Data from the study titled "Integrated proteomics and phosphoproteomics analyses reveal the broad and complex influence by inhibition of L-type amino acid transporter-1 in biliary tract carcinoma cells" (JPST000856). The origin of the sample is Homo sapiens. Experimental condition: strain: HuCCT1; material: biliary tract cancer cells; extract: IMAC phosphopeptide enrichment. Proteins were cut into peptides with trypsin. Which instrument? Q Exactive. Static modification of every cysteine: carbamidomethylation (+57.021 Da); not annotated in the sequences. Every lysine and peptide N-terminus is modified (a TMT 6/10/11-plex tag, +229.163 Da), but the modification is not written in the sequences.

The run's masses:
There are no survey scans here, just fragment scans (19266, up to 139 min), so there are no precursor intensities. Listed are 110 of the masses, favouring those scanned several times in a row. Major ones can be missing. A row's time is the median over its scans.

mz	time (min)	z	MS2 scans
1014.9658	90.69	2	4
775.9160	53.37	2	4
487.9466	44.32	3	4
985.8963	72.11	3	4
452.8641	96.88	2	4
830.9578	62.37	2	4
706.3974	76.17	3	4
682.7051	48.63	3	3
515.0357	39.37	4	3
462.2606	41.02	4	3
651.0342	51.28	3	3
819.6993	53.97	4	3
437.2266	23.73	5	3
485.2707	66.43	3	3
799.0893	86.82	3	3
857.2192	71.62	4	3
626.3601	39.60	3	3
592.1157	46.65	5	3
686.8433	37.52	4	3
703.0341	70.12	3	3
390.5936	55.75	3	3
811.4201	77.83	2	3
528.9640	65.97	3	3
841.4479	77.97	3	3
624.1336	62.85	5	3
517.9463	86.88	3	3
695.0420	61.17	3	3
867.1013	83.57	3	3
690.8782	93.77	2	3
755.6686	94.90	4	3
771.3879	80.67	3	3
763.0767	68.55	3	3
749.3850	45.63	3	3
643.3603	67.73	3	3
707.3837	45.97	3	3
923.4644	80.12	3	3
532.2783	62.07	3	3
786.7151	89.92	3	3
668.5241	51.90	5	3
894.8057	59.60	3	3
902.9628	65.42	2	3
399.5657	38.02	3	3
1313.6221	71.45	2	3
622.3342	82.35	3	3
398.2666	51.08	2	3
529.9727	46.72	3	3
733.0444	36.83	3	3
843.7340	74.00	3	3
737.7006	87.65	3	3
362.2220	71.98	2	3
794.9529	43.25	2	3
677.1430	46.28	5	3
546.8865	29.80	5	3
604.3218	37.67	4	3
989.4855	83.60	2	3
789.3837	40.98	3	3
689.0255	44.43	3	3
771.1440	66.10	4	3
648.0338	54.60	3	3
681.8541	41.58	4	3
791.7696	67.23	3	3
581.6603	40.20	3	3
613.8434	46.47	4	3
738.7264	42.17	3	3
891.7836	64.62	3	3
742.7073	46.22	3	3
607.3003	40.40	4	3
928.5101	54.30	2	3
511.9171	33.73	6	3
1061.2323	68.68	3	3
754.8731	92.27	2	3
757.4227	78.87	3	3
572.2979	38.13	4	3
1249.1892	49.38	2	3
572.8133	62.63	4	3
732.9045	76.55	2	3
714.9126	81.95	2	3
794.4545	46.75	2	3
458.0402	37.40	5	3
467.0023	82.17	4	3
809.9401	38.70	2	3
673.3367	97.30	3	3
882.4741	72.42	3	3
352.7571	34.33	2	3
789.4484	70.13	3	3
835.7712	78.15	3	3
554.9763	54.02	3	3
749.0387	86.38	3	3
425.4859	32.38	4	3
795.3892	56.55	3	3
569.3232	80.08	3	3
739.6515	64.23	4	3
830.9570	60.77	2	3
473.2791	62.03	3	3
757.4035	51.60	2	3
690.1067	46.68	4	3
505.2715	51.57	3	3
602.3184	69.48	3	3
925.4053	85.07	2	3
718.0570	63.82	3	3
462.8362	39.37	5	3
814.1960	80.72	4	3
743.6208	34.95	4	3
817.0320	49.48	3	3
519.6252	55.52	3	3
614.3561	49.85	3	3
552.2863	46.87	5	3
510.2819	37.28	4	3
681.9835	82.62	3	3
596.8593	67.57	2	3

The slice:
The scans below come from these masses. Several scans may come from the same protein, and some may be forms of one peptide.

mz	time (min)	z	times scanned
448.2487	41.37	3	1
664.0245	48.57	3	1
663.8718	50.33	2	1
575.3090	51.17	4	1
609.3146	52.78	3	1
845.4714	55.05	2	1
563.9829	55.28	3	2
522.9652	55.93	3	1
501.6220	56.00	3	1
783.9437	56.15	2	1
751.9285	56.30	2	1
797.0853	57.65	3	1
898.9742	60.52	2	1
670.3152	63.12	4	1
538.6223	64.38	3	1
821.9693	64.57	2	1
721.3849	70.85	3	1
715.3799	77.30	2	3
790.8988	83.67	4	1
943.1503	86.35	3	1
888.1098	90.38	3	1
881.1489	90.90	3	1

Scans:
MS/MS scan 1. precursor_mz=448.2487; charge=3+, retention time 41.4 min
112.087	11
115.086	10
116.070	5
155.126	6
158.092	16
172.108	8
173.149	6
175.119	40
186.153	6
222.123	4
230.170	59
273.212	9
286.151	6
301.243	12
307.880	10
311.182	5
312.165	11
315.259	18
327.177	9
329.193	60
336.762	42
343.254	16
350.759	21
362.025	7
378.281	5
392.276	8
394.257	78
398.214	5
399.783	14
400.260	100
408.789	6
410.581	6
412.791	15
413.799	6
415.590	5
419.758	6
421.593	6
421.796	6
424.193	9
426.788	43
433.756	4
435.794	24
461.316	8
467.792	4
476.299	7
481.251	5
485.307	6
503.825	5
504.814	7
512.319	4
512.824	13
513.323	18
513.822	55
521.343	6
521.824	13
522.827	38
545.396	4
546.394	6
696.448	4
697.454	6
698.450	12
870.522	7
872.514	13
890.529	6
Assigned peaks: 112.087 -> Imm-R-NH3 | 158.092 -> y1-NH3 | 175.119 -> y1 | 230.170 -> whole tag | 311.182 -> y3-H2O | 312.165 -> y3-NH3 | 315.259 -> a1 | 329.193 -> y3 | 343.254 -> b1 | 350.759 -> b2++ | 398.214 -> y4-H3PO4 | 415.590 -> prec-H3PO4+++
Putative peptide: LKM(ox)S(ph)PGR
Match confidence: near certain, 99%

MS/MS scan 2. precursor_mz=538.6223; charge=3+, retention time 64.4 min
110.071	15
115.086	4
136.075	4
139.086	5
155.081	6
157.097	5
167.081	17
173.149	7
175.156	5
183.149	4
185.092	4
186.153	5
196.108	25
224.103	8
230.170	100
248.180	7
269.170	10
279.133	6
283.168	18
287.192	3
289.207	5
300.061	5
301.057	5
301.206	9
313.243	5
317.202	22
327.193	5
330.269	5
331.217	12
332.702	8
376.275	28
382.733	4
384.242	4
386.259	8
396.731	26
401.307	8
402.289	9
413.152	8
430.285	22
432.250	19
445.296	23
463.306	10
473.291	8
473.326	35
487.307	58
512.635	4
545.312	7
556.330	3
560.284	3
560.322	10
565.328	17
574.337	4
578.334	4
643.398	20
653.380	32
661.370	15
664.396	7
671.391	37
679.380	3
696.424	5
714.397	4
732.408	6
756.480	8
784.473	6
Assigned peaks: 230.170 -> whole tag | 289.207 -> a1 | 317.202 -> b1 | 402.289 -> a2 | 430.285 -> b2 | 445.296 -> y2-H2O | 463.306 -> y2 | 487.307 -> b3 | 560.322 -> y3-H2O | 578.334 -> y3 | 643.398 -> a5 | 653.380 -> b5-H2O | 661.370 -> y4-H3PO4 | 671.391 -> b5 | 732.408 -> y5-H3PO4 | 756.480 -> a6 | 784.473 -> b6
Putative peptide: SLGPSLAT(ph)DKS
Match confidence: very likely, 90%
Alternative assignments: SLGPSLATDKS(ph) - long shot, 5%
The peaks do not settle the modification site.

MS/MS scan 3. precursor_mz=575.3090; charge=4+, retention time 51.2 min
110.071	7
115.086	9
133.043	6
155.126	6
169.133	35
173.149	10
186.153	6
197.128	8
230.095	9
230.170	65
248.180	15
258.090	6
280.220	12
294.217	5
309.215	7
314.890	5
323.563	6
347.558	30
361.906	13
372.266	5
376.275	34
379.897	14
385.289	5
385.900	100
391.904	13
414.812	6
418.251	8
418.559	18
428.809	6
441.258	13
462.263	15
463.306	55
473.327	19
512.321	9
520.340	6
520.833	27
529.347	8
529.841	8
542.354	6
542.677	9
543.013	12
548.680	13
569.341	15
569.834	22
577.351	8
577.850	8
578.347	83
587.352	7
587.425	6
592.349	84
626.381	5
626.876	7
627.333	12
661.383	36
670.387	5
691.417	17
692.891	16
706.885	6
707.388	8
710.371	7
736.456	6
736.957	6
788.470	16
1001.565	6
Assigned peaks: 133.043 -> Imm-C(cam) | 230.170 -> whole tag | 372.266 -> b2++ | 376.275 -> y1 | 418.559 -> b6+++ | 428.809 -> b3++ | 463.306 -> y2 | 520.833 -> b5-H3PO4++ | 578.347 -> b6-H3PO4++ | 592.349 -> y3 | 626.876 -> b7-H3PO4++ | 627.333 -> b6++ | 691.417 -> y4 | 706.885 -> b8-H3PO4++ | 707.388 -> b8-H3PO4++ iso1 | 788.470 -> y5
Putative peptide: RKLS(ph)DDPCPVESK
Match confidence: near certain, 98%

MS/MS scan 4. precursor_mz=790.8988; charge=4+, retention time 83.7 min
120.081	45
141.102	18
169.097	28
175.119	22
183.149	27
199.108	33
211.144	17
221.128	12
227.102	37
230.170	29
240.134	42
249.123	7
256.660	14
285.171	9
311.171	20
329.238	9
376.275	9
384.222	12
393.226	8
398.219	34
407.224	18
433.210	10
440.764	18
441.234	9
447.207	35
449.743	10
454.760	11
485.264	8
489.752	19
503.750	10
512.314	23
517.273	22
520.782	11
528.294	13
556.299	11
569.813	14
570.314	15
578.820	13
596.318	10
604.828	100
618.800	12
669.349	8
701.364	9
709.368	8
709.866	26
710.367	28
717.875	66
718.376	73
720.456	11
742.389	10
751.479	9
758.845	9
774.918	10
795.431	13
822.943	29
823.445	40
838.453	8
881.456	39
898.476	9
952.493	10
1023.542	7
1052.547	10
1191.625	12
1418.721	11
Assigned peaks: 120.081 -> Imm-F | 141.102 -> internal PA-CO | 169.097 -> internal PA | 175.119 -> y1 | 183.149 -> internal PL-CO | 199.108 -> internal PE-CO | 211.144 -> internal PL | 221.128 -> internal FT-CO | 227.102 -> internal PE | 230.170 -> whole tag | 240.134 -> internal PAA | 249.123 -> internal FT | 256.660 -> b3-H3PO4++ | 285.171 -> b4-H3PO4++ | 311.171 -> internal PAAA | 398.219 -> b6-H3PO4++ | 441.234 -> y9-NH3++ | 447.207 -> b6++ | 449.743 -> y9++ | 454.760 -> b7-H3PO4++ | 485.264 -> y10++ | 503.750 -> b7++ | 512.314 -> b3-H3PO4 | 517.273 -> y5 | 520.782 -> y11++ | 528.294 -> b8-H3PO4++ | 556.299 -> y12++ | 578.820 -> b9-H3PO4++ | 596.318 -> y13-NH3++ | 604.828 -> y13++ | 618.800 -> b9-H2O++ | 669.349 -> y14++ | 709.368 -> y15-NH3++ | 709.866 -> b11-H3PO4++ | 710.367 -> b11-H3PO4++ iso1 | 717.875 -> y15++ | 718.376 -> y15++ iso1 | 795.431 -> b6-H3PO4 | 822.943 -> y17++ | 823.445 -> y17++ iso1 | 881.456 -> y9-NH3 | 898.476 -> y9 | 952.493 -> y10-NH3 | 1191.625 -> y13-NH3 | 1418.721 -> b11-H3PO4
Putative peptide: RGS(ph)GPEIFTFDPLPEPAAAPAGRPSASR
Match confidence: near certain, 99%

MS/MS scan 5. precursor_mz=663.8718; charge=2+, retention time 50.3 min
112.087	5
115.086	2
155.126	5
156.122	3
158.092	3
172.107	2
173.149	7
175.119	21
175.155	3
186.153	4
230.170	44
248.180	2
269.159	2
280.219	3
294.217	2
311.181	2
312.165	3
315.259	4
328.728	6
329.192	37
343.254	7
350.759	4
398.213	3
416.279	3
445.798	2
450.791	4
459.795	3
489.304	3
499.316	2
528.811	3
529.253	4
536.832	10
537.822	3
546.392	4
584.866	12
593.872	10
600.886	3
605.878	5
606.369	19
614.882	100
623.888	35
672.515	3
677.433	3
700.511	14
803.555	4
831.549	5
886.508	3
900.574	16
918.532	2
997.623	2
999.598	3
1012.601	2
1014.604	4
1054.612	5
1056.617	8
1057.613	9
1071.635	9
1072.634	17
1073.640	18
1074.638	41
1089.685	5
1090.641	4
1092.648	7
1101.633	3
Relative to scan 1, this peptide measures about 16.00 Da lighter. Shared peaks include scan 1's b1, y1 and y3.
Assigned peaks: 112.087 -> Imm-R-NH3 | 158.092 -> y1-NH3 | 175.119 -> y1 | 230.170 -> whole tag | 311.181 -> y3-H2O | 312.165 -> y3-NH3 | 315.259 -> a1 | 329.192 -> y3 | 343.254 -> b1 | 398.213 -> y4-H3PO4 | 450.791 -> b4-H3PO4++ | 489.304 -> internal KM | 499.316 -> b5-H3PO4++ | 529.253 -> y5-H3PO4 | 614.882 -> prec-H3PO4++ | 672.515 -> a2 | 700.511 -> b2 | 803.555 -> a3 | 831.549 -> b3 | 886.508 -> y6-H3PO4 | 900.574 -> b4-H3PO4 | 997.623 -> b5-H3PO4
Putative peptide: LKMS(ph)PGR
Match confidence: near certain, 99%

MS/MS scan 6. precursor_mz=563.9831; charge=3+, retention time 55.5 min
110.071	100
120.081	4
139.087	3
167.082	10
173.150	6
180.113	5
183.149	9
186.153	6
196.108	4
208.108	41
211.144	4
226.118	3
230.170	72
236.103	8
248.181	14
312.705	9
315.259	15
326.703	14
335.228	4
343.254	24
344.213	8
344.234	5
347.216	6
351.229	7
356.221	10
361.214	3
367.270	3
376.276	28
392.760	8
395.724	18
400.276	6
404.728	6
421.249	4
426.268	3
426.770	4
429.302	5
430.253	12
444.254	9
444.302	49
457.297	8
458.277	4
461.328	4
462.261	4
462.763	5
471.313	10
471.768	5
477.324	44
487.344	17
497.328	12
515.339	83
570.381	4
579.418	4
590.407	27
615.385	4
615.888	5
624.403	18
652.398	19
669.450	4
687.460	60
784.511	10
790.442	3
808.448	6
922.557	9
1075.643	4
Assigned peaks: 110.071 -> Imm-H | 183.149 -> internal PL-CO | 211.144 -> internal PL | 230.170 -> whole tag | 315.259 -> a1 | 326.703 -> b4++ | 335.228 -> y4-H2O++ | 343.254 -> b1 | 344.234 -> y4++ | 361.214 -> b5-H3PO4++ | 376.276 -> y1 | 392.760 -> y5++ | 404.728 -> b6-H3PO4++ | 444.302 -> b2 | 477.324 -> y2 | 487.344 -> a3 | 497.328 -> b3-H2O | 515.339 -> b3 | 590.407 -> y3 | 624.403 -> a4 | 652.398 -> b4 | 669.450 -> y4-H2O | 687.460 -> y4 | 784.511 -> y5 | 808.448 -> b6-H3PO4
Putative peptide: ITAHS(ph)SPPLTK
Match confidence: likely, 70%
Alternative assignments: ITAHSS(ph)PPLTK - long shot, 25%
The peaks do not settle the modification site.

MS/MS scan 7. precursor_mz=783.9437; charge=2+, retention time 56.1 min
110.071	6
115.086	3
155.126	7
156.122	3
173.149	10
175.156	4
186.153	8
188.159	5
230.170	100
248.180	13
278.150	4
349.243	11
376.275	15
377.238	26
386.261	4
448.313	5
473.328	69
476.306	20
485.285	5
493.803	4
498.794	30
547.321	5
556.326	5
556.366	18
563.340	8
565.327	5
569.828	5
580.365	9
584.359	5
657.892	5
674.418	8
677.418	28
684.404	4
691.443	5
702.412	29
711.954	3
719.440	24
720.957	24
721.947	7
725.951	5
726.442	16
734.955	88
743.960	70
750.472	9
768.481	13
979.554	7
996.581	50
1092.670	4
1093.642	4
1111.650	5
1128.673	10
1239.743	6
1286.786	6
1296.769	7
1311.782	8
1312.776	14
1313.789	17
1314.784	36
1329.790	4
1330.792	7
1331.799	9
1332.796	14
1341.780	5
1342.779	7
Assigned peaks: 230.170 -> whole tag | 349.243 -> a1 | 376.275 -> y1 | 377.238 -> b1 | 448.313 -> a2 | 473.328 -> y2 | 476.306 -> b2 | 498.794 -> b7-H3PO4++ | 547.321 -> b8-H3PO4++ | 556.366 -> y3-H3PO4 | 563.340 -> b3 | 691.443 -> a4 | 702.412 -> b4-NH3 | 719.440 -> b4 | 734.955 -> prec-H3PO4++ | 750.472 -> y5-H3PO4 | 996.581 -> b7-H3PO4 | 1092.670 -> y8-H3PO4 | 1093.642 -> b8-H3PO4
Putative peptide: FVSRPPT(ph)PK
Match confidence: near certain, 99%

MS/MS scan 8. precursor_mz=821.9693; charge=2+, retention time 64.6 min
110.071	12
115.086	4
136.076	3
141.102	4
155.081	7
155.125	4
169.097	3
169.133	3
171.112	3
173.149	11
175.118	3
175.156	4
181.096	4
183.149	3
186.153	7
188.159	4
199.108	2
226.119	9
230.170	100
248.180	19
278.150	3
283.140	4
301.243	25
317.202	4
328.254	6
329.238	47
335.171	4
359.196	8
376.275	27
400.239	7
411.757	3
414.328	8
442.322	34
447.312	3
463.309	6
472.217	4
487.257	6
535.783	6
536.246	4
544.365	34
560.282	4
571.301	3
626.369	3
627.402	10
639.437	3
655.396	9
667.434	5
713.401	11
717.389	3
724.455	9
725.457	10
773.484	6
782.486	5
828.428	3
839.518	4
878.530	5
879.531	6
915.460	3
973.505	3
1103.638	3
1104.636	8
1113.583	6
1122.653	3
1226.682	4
Assigned peaks: 230.170 -> whole tag | 283.140 -> internal PQG | 301.243 -> a1 | 329.238 -> b1 | 376.275 -> y1 | 414.328 -> a2 | 442.322 -> b2 | 447.312 -> y2 | 544.365 -> y3 | 627.402 -> y4-H3PO4 | 639.437 -> a4 | 667.434 -> b4 | 724.455 -> b5 | 878.530 -> y7-H3PO4 | 1103.638 -> y9-H3PO4
Putative peptide: VLPQGPPT(ph)PAK
Match confidence: near certain, 99%

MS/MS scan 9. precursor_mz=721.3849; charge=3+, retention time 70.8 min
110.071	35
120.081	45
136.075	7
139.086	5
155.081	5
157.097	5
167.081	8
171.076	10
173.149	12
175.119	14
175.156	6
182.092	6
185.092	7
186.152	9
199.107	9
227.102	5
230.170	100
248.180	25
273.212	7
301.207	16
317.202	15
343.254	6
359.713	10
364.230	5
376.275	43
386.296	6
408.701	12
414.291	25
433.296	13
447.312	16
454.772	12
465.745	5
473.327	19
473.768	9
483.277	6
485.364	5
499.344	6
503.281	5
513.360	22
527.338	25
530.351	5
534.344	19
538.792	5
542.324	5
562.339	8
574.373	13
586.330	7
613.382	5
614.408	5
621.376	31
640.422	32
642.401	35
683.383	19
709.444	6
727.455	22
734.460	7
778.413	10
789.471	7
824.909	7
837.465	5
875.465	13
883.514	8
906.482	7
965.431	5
Assigned peaks: 230.170 -> whole tag | 317.202 -> b1 | 376.275 -> y1 | 447.312 -> y2 | 499.344 -> a3 | 527.338 -> b3 | 534.344 -> y3 | 621.376 -> y4 | 640.422 -> b4 | 709.444 -> b5-H2O | 727.455 -> b5 | 734.460 -> y5 | 883.514 -> b7-H3PO4
Putative peptide: SPILSSS(ph)ASTSTLSSAK
Match confidence: long shot, 35%
Alternative assignments: SPILSS(ph)SASTSTLSSAK - long shot, 30%; SPILSSSAS(ph)TSTLSSAK - long shot, 15%; SPILSSSAST(ph)STLSSAK - long shot, 10%
The peaks do not settle the modification site.

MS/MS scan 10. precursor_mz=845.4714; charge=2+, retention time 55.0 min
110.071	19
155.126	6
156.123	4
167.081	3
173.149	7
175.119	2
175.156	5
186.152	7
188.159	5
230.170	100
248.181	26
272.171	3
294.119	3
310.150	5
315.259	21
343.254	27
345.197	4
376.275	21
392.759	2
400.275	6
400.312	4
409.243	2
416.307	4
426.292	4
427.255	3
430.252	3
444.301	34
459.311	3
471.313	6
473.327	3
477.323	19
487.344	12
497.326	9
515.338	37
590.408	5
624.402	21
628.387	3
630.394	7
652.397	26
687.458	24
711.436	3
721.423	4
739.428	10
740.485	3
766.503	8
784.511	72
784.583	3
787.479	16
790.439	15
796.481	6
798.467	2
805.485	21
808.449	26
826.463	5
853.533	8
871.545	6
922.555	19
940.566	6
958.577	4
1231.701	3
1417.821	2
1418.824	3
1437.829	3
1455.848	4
Assigned peaks: 110.071 -> Imm-H | 230.170 -> whole tag | 310.150 -> internal TAH | 315.259 -> a1 | 343.254 -> b1 | 376.275 -> y1 | 392.759 -> y5++ | 409.243 -> internal PPLT | 416.307 -> a2 | 426.292 -> b2-H2O | 444.301 -> b2 | 459.311 -> y2-H2O | 477.323 -> y2 | 487.344 -> a3 | 497.326 -> b3-H2O | 515.338 -> b3 | 590.408 -> y3 | 624.402 -> a4 | 652.397 -> b4 | 687.458 -> y4 | 711.436 -> a5 | 721.423 -> b5-H2O | 739.428 -> b5 | 766.503 -> y5-H2O | 784.511 -> y5 | 796.481 -> prec-H3PO4++ | 808.449 -> b6-H3PO4 | 853.533 -> y6-H3PO4 | 940.566 -> y7-H3PO4
Putative peptide: ITAHSS(ph)PPLTK
Match confidence: near certain, 98%

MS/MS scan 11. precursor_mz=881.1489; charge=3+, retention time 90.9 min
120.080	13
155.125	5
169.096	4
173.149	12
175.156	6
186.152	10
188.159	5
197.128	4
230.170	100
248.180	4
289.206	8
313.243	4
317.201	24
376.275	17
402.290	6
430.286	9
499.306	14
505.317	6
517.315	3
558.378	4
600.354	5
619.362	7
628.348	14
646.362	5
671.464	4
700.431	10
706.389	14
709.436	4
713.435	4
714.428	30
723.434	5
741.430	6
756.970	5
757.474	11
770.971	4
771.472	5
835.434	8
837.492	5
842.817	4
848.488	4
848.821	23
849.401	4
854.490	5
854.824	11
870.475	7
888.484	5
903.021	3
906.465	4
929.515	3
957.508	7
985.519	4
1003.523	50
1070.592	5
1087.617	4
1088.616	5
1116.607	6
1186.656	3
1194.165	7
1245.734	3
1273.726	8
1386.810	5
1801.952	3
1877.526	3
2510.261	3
Assigned peaks: 169.096 -> internal PA | 230.170 -> whole tag | 289.206 -> a1 | 317.201 -> b1 | 376.275 -> y1 | 402.290 -> a2 | 430.286 -> b2 | 499.306 -> b3-H2O | 505.317 -> y2 | 517.315 -> b3 | 619.362 -> y3 | 628.348 -> b4-H2O | 646.362 -> b4 | 706.389 -> y4 | 714.428 -> b9-H3PO4++ | 741.430 -> b5-H2O | 770.971 -> b10-H3PO4++ | 771.472 -> b10-H3PO4++ iso1 | 835.434 -> y5 | 848.488 -> prec-H3PO4+++ | 870.475 -> b6-H2O | 888.484 -> b6 | 906.465 -> y6 | 957.508 -> b7-H3PO4 | 985.519 -> y7-H2O | 1003.523 -> y7 | 1070.592 -> b8-H3PO4 | 1116.607 -> y8
Putative peptide: SLSELES(ph)LKLPAESNEK
Match confidence: likely, 80%
Alternative assignments: SLS(ph)ELESLKLPAESNEK - long shot, 15%
The peaks do not settle the modification site.

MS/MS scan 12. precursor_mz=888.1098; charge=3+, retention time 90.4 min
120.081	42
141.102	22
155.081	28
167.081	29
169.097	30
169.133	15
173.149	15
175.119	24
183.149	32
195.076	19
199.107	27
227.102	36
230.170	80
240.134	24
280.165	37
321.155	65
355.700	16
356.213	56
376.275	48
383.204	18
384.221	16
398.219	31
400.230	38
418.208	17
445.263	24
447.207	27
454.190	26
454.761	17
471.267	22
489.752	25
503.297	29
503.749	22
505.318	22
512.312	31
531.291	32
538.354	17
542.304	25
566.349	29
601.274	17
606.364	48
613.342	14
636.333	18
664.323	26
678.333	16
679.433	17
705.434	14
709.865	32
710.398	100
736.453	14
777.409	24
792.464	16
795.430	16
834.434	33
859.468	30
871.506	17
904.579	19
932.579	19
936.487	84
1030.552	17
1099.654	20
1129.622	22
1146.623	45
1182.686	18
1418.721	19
Relative to scan 4, this peptide measures about 498.26 Da lighter. Recurring here: that scan's b6++, b7++ and y1. Moved by the same mass, divided by the ion's charge: that scan's y13++ to 355.700 (y8++ here).
Assigned peaks: 120.081 -> Imm-F | 175.119 -> y1 | 230.170 -> whole tag | 240.134 -> internal PAA | 355.700 -> y8++ | 383.204 -> y4-NH3 | 398.219 -> b6-H3PO4++ | 400.230 -> y4 | 447.207 -> b6++ | 454.761 -> b7-H3PO4++ | 471.267 -> y5 | 503.749 -> b7++ | 512.312 -> b3-H3PO4 | 542.304 -> y6 | 613.342 -> y7 | 709.865 -> b11-H3PO4++ | 710.398 -> y8 | 795.430 -> b6-H3PO4 | 936.487 -> y10 | 1146.623 -> y12 | 1418.721 -> b11-H3PO4
Putative peptide: RGS(ph)GPEIFTFDPLPEPAAAPAGR
Match confidence: near certain, 99%

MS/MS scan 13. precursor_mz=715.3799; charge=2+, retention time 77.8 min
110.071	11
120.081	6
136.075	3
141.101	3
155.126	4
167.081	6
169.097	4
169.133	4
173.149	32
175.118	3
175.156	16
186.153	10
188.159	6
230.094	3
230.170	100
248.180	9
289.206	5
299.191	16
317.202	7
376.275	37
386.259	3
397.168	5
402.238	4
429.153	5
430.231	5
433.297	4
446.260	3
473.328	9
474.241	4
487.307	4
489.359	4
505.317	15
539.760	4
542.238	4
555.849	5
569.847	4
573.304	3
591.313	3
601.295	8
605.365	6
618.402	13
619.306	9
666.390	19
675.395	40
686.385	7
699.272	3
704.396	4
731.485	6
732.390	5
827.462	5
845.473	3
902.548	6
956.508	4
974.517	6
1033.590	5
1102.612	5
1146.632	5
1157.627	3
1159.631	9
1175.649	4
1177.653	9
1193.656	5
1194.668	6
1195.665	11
Assigned peaks: 230.170 -> whole tag | 376.275 -> y1 | 397.168 -> b1 | 430.231 -> b2-H3PO4 | 487.307 -> y2-H2O | 505.317 -> y2 | 601.295 -> b4-H3PO4 | 618.402 -> y3 | 666.390 -> prec-H3PO4++ | 699.272 -> b4 | 731.485 -> y4 | 827.462 -> b6-H3PO4 | 902.548 -> y6 | 956.508 -> b7-H3PO4 | 1033.590 -> y7
Putative peptide: S(ph)MGNLLEK
Match confidence: near certain, 99%

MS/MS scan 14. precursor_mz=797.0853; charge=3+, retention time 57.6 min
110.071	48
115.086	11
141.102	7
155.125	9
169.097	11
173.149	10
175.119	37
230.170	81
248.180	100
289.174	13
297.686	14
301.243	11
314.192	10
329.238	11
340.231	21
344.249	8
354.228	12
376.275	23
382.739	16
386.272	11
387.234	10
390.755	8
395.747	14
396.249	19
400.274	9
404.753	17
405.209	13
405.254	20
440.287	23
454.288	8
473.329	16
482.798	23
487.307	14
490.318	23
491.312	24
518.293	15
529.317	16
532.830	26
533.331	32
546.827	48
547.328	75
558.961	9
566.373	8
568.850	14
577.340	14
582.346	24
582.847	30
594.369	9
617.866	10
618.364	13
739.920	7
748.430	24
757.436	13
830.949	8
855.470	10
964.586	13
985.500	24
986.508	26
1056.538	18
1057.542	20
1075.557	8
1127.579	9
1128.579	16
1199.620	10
Assigned peaks: 110.071 -> Imm-H | 175.119 -> y1 | 230.170 -> whole tag | 289.174 -> b3-NH3++ | 297.686 -> b3++ | 354.228 -> b4++ | 386.272 -> b1 | 395.747 -> b5-H2O++ | 396.249 -> b5-H2O++ iso1 | 404.753 -> b5++ | 405.209 -> y3 | 405.254 -> b5++ iso1 | 440.287 -> b2-NH3 | 454.288 -> b6++ | 482.798 -> b7++ | 518.293 -> y4 | 546.827 -> b8++ | 547.328 -> b8++ iso1 | 566.373 -> a3 | 577.340 -> b3-NH3 | 582.346 -> b9++ | 582.847 -> b9++ iso1 | 594.369 -> b3 | 617.866 -> b10++ | 618.364 -> b10++ iso1 | 964.586 -> b7 | 985.500 -> y10-H3PO4 | 986.508 -> y10-H3PO4 iso1 | 1056.538 -> y11-H3PO4 | 1057.542 -> y11-H3PO4 iso1 | 1127.579 -> y12-H3PO4 | 1128.579 -> y12-H3PO4 iso1
Putative peptide: RAHLTVGQAAAGGS(ph)GNLLTER with an M+1 precursor
Match confidence: near certain, 99%

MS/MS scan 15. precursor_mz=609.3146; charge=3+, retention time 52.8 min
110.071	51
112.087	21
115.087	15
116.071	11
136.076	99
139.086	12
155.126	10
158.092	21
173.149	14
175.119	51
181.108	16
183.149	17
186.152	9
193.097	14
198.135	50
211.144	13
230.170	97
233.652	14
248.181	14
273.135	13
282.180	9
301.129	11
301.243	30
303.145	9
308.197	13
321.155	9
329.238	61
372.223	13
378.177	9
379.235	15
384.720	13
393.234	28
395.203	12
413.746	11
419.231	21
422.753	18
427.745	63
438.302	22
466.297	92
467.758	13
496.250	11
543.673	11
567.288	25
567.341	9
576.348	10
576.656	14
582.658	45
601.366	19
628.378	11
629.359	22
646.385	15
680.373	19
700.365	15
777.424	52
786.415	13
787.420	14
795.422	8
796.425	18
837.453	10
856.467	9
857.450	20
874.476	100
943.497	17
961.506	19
Assigned peaks: 110.071 -> Imm-H | 112.087 -> Imm-R-NH3 | 136.076 -> Imm-Y | 158.092 -> y1-NH3 | 175.119 -> y1 | 183.149 -> internal PL-CO | 211.144 -> internal PL | 230.170 -> whole tag | 233.652 -> b2++ | 273.135 -> internal HY-CO | 282.180 -> internal PLA | 301.129 -> internal HY | 301.243 -> a1 | 308.197 -> internal PPL | 321.155 -> y2-NH3 | 329.238 -> b1 | 378.177 -> y3-NH3 | 379.235 -> internal PPLA | 384.720 -> b4-NH3++ | 393.234 -> b4++ | 395.203 -> y3 | 427.745 -> b5-H3PO4++ | 438.302 -> a2 | 466.297 -> b2 | 496.250 -> y4 | 567.288 -> y5 | 576.656 -> prec-H3PO4+++ | 601.366 -> a3 | 629.359 -> b3 | 680.373 -> y6 | 700.365 -> y12-H3PO4++ | 777.424 -> y7 | 856.467 -> y8-H2O | 857.450 -> y8-NH3 | 874.476 -> y8 | 943.497 -> y9-H3PO4
Putative peptide: VHYRS(ph)PPLATGYR
Match confidence: near certain, 99%

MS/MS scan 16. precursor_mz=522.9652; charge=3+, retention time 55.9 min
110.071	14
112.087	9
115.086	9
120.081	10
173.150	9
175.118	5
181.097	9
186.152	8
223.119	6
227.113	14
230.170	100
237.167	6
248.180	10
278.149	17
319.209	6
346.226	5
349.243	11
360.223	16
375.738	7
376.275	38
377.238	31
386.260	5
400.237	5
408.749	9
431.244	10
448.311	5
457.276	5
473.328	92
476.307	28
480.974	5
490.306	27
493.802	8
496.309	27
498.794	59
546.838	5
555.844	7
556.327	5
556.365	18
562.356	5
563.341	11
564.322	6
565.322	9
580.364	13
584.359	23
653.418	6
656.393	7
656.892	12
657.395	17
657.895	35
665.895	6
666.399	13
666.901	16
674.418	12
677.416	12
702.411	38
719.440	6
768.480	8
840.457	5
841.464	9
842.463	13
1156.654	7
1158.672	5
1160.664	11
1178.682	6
The same neutral mass as scan 7, at another charge and at about the same time. Shared peaks include that scan's b1, b2, b3, b4, y1 and y2.
Assigned peaks: 112.087 -> Imm-R-NH3 | 120.081 -> Imm-F | 230.170 -> whole tag | 237.167 -> y2++ | 349.243 -> a1 | 360.223 -> b4++ | 375.738 -> y5-H3PO4++ | 376.275 -> y1 | 377.238 -> b1 | 400.237 -> b5-NH3++ | 408.749 -> b5++ | 448.311 -> a2 | 457.276 -> b6++ | 473.328 -> y2 | 476.307 -> b2 | 490.306 -> prec-H3PO4+++ | 498.794 -> b7-H3PO4++ | 546.838 -> y8-H3PO4++ | 556.365 -> y3-H3PO4 | 563.341 -> b3 | 653.418 -> y4-H3PO4 | 702.411 -> b4-NH3 | 719.440 -> b4
Putative peptide: FVSRPPT(ph)PK
Match confidence: near certain, 99%

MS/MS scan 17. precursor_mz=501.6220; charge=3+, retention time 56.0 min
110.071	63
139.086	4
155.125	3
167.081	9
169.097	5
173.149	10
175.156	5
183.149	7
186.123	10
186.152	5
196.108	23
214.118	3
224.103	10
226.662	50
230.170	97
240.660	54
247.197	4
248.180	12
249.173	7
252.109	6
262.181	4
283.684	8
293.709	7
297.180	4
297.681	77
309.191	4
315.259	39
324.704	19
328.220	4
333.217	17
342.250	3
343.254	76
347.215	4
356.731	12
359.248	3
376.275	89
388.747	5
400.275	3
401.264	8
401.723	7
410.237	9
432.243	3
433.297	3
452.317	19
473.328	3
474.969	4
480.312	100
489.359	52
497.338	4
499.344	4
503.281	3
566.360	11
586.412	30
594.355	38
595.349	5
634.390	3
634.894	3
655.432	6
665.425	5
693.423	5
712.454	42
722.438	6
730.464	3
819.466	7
Assigned peaks: 110.071 -> Imm-H | 186.123 -> internal NV-CO | 214.118 -> internal NV | 230.170 -> whole tag | 240.660 -> b2++ | 252.109 -> internal HN | 293.709 -> y3++ | 297.681 -> b3++ | 315.259 -> a1 | 328.220 -> y4-H3PO4++ | 343.254 -> b1 | 347.215 -> b4++ | 356.731 -> y5-H3PO4++ | 359.248 -> y1-NH3 | 376.275 -> y1 | 410.237 -> b6-H3PO4++ | 452.317 -> a2 | 480.312 -> b2 | 489.359 -> y2 | 566.360 -> a3 | 586.412 -> y3 | 594.355 -> b3 | 655.432 -> y4-H3PO4 | 665.425 -> a4 | 693.423 -> b4 | 712.454 -> y5-H3PO4 | 819.466 -> b6-H3PO4
Putative peptide: IHNVGS(ph)PLK
Match confidence: near certain, 99%

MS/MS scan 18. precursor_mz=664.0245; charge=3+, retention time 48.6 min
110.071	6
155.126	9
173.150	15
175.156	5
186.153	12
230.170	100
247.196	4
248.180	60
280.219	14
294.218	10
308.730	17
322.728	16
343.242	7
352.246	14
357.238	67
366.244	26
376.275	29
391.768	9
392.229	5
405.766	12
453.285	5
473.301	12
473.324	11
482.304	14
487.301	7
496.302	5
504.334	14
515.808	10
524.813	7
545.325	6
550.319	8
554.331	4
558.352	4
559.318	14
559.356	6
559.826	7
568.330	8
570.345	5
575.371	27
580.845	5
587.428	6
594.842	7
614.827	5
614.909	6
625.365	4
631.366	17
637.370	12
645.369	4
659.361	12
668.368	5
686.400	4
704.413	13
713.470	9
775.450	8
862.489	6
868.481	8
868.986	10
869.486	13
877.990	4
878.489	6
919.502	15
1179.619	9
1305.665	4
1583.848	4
Assigned peaks: 230.170 -> whole tag | 294.218 -> b1++ | 322.728 -> b2++ | 357.238 -> b3-H3PO4++ | 376.275 -> y1 | 405.766 -> b4-H3PO4++ | 504.334 -> y2 | 515.808 -> b6-H3PO4++ | 559.318 -> b7-H3PO4++ | 575.371 -> y3 | 587.428 -> b1 | 594.842 -> b8-H3PO4++ | 631.366 -> prec-H3PO4+++ | 659.361 -> b9-H3PO4++ | 686.400 -> y4-H2O | 704.413 -> y4 | 713.470 -> b3-H3PO4 | 775.450 -> y5 | 862.489 -> y6 | 919.502 -> y7 | 1179.619 -> y9 | 1305.665 -> y11-H3PO4
Putative peptide: KGS(ph)PYGSAEAQK
Match confidence: near certain, 99%

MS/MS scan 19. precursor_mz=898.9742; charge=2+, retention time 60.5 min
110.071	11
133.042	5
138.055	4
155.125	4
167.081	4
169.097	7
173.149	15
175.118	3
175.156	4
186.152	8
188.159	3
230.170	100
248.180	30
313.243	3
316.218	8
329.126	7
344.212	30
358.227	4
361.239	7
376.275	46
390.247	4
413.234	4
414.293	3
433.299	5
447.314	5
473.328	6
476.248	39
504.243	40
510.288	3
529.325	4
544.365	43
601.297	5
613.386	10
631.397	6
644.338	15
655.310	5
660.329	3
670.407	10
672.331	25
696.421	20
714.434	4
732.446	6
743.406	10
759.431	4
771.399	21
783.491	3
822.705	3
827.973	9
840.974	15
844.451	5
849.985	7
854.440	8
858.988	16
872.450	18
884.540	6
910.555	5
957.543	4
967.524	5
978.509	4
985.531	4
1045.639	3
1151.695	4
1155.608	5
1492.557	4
Assigned peaks: 133.042 -> Imm-C(cam) | 169.097 -> internal PA | 230.170 -> whole tag | 316.218 -> a1 | 329.126 -> internal CPA | 344.212 -> b1 | 376.275 -> y1 | 447.314 -> y2 | 476.248 -> a2 | 504.243 -> b2 | 544.365 -> y3 | 601.297 -> b3 | 613.386 -> y4-H2O | 631.397 -> y4 | 644.338 -> a4 | 655.310 -> b4-NH3 | 672.331 -> b4 | 714.434 -> y5-H3PO4 | 743.406 -> a5 | 771.399 -> b5 | 844.451 -> a6 | 849.985 -> prec-H3PO4++ | 854.440 -> b6-H2O | 872.450 -> b6 | 957.543 -> a7 | 967.524 -> b7-H2O | 985.531 -> b7 | 1155.608 -> b9-H3PO4
Putative peptide: NCPAVTLT(ph)SPAK
Match confidence: likely, 65%
Alternative assignments: NCPAVTLTS(ph)PAK - long shot, 30%
The peaks do not settle the modification site.

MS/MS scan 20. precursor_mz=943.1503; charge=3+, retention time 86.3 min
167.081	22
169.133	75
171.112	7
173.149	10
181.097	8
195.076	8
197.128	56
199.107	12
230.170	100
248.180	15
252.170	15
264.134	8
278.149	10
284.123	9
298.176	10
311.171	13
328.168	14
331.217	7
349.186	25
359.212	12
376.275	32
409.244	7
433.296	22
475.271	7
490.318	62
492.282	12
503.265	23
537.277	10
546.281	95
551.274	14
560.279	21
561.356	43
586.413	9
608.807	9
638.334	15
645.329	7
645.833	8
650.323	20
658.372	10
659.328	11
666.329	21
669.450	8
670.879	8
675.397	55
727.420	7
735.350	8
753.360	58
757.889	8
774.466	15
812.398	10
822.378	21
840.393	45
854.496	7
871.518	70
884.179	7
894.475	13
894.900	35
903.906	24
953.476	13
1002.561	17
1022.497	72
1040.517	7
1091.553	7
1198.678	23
Assigned peaks: 169.133 -> internal PV-CO | 171.112 -> internal PT-CO | 181.097 -> internal PT-H2O | 197.128 -> internal PV | 199.107 -> internal PT | 230.170 -> whole tag | 298.176 -> internal TPV | 311.171 -> internal PVN | 328.168 -> internal PVM | 331.217 -> a1 | 359.212 -> b1 | 376.275 -> y1 | 409.244 -> internal PPTL | 433.296 -> y2 | 475.271 -> a3 | 490.318 -> y3 | 503.265 -> b3 | 561.356 -> y4 | 638.334 -> a4 | 658.372 -> y5-NH3 | 666.329 -> b4 | 675.397 -> y5 | 735.350 -> b5-H2O | 753.360 -> b5 | 774.466 -> y6 | 812.398 -> a6 | 822.378 -> b6-H2O | 840.393 -> b6 | 871.518 -> y7 | 953.476 -> b7 | 1002.561 -> y8 | 1022.497 -> b8-H3PO4 | 1198.678 -> y10
Putative peptide: EGSYSSLS(ph)PPTLTPVMPVNAGGK
Match confidence: very likely, 95%

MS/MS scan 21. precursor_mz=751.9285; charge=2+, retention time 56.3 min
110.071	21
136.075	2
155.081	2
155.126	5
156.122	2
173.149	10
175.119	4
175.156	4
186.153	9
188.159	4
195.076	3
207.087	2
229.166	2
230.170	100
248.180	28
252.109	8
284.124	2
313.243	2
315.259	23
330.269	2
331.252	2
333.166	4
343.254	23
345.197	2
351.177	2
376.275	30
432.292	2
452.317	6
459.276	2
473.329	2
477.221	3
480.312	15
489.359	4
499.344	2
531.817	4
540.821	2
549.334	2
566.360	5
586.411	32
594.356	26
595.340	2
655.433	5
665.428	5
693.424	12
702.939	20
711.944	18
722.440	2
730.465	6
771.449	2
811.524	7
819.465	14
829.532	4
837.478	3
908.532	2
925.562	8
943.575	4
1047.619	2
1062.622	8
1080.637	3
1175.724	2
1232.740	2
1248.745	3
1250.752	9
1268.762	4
Same neutral mass as scan 17, at another charge and at about the same time. The peaks in common include that scan's b1, b2, b3, b4, y1, y2 and y3.
Assigned peaks: 110.071 -> Imm-H | 230.170 -> whole tag | 252.109 -> internal HN | 315.259 -> a1 | 343.254 -> b1 | 351.177 -> internal HNV | 376.275 -> y1 | 452.317 -> a2 | 480.312 -> b2 | 489.359 -> y2 | 531.817 -> y8-H3PO4++ | 566.360 -> a3 | 586.411 -> y3 | 594.356 -> b3 | 655.433 -> y4-H3PO4 | 665.428 -> a4 | 693.424 -> b4 | 702.939 -> prec-H3PO4++ | 811.524 -> y6-H3PO4 | 819.465 -> b6-H3PO4 | 925.562 -> y7-H3PO4 | 1062.622 -> y8-H3PO4
Putative peptide: IHNVGS(ph)PLK
Match confidence: near certain, 99%

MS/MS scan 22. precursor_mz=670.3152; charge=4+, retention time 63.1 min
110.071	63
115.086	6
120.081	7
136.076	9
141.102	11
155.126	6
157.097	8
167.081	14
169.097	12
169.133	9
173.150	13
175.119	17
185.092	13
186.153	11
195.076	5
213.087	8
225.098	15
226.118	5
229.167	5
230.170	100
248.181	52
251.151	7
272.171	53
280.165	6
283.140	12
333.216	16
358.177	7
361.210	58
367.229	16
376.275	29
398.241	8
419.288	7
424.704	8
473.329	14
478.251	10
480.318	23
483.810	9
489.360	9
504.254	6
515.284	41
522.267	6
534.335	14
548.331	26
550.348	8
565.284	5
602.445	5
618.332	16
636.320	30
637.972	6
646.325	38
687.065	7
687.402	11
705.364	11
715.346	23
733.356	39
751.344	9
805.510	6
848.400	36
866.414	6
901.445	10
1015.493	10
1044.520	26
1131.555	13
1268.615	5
Assigned peaks: 110.071 -> Imm-H | 141.102 -> internal PA-CO | 157.097 -> internal SP-CO | 167.081 -> internal SP-H2O | 169.097 -> internal PA | 175.119 -> y1 | 185.092 -> internal SP | 213.087 -> internal PD | 225.098 -> internal HS | 230.170 -> whole tag | 251.151 -> internal LH | 272.171 -> y2 | 283.140 -> internal PAN | 333.216 -> a1 | 361.210 -> b1 | 424.704 -> y8-H3PO4++ | 478.251 -> y4-H3PO4 | 515.284 -> b3 | 522.267 -> internal PSLHS | 565.284 -> y5-H3PO4 | 618.332 -> a4 | 636.320 -> y6-H3PO4 | 646.325 -> b4 | 705.364 -> a5 | 715.346 -> b5-H2O | 733.356 -> b5 | 751.344 -> y7-H3PO4 | 848.400 -> y8-H3PO4 | 901.445 -> b7 | 1015.493 -> b8 | 1044.520 -> y10-H3PO4 | 1131.555 -> y11-H3PO4 | 1268.615 -> y12-H3PO4
Putative peptide: MPGMSPANPSLHSPVPDASHS(ph)PR
Match confidence: very likely, 95%

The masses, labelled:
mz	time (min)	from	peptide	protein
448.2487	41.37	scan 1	LKM(ox)S(ph)PGR	TCF20
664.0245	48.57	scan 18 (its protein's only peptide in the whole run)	KGS(ph)PYGSAEAQK	DCBLD1 (rests on one peptide)
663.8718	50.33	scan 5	LKMS(ph)PGR	TCF20
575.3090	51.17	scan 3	RKLS(ph)DDPCPVESK	MED14
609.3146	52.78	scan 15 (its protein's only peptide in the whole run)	VHYRS(ph)PPLATGYR	RBM23 (rests on one peptide)
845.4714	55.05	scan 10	ITAHSS(ph)PPLTK	JMJD1C
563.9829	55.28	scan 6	ITAHS(ph)SPPLTK (site uncertain)	JMJD1C
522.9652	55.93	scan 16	FVSRPPT(ph)PK	JMJD1C
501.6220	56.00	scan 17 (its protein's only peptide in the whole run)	IHNVGS(ph)PLK	MSH6 (rests on one peptide)
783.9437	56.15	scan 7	FVSRPPT(ph)PK	JMJD1C
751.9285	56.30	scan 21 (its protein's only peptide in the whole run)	IHNVGS(ph)PLK	MSH6 (rests on one peptide)
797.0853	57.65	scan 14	RAHLTVGQAAAGGS(ph)GNLLTER with an M+1 precursor	PKP2
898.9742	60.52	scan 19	NCPAVTLT(ph)SPAK (site uncertain)	TCF20
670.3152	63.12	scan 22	MPGMSPANPSLHSPVPDASHS(ph)PR	MED14
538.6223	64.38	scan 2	SLGPSLAT(ph)DKS (site uncertain)	TMX1
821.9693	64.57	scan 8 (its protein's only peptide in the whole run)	VLPQGPPT(ph)PAK	CDAN1 (rests on one peptide)
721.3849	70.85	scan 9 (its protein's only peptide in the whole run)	SPILSSS(ph)ASTSTLSSAK (site uncertain)	TEX2 (rests on one peptide)
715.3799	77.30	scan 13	S(ph)MGNLLEK	PKP2
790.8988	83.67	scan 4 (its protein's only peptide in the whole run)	RGS(ph)GPEIFTFDPLPEPAAAPAGRPSASR	IER3 (rests on one peptide)
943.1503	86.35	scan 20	EGSYSSLS(ph)PPTLTPVMPVNAGGK	JMJD1C
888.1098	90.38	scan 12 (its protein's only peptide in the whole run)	RGS(ph)GPEIFTFDPLPEPAAAPAGR	IER3 (rests on one peptide)
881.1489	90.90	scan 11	SLSELES(ph)LKLPAESNEK (site uncertain)	OSBP

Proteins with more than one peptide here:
- Scans 1, 5 and 19: 2 peptides of Transcription factor 20 (TCF20, Q9UGU0). These scans cover residues 1016-1022 and 1327-1338 of its 1960 residues.
- Scans 3 and 22: 2 peptides of Mediator of RNA polymerase II transcription subunit 14 (MED14, O60244). These scans cover residues 614-626 and 1124-1146 of its 1454 residues.
- Scans 4 and 12: 2 peptides of Radiation-inducible immediate-early gene IEX-1 (IER3, P46695). These scans cover residues 29-56 of its 156 residues.
- Scans 6, 7, 10, 16 and 20: 3 peptides of Probable JmjC domain-containing histone demethylation protein 2C (JMJD1C, Q15652). These scans cover residues 499-507, 938-948 and 1221-1243 of its 2540 residues.
- Scans 13 and 14: 2 peptides of Plakophilin-2 (PKP2, Q99959). These scans cover residues 251-258 and 316-336 of its 881 residues.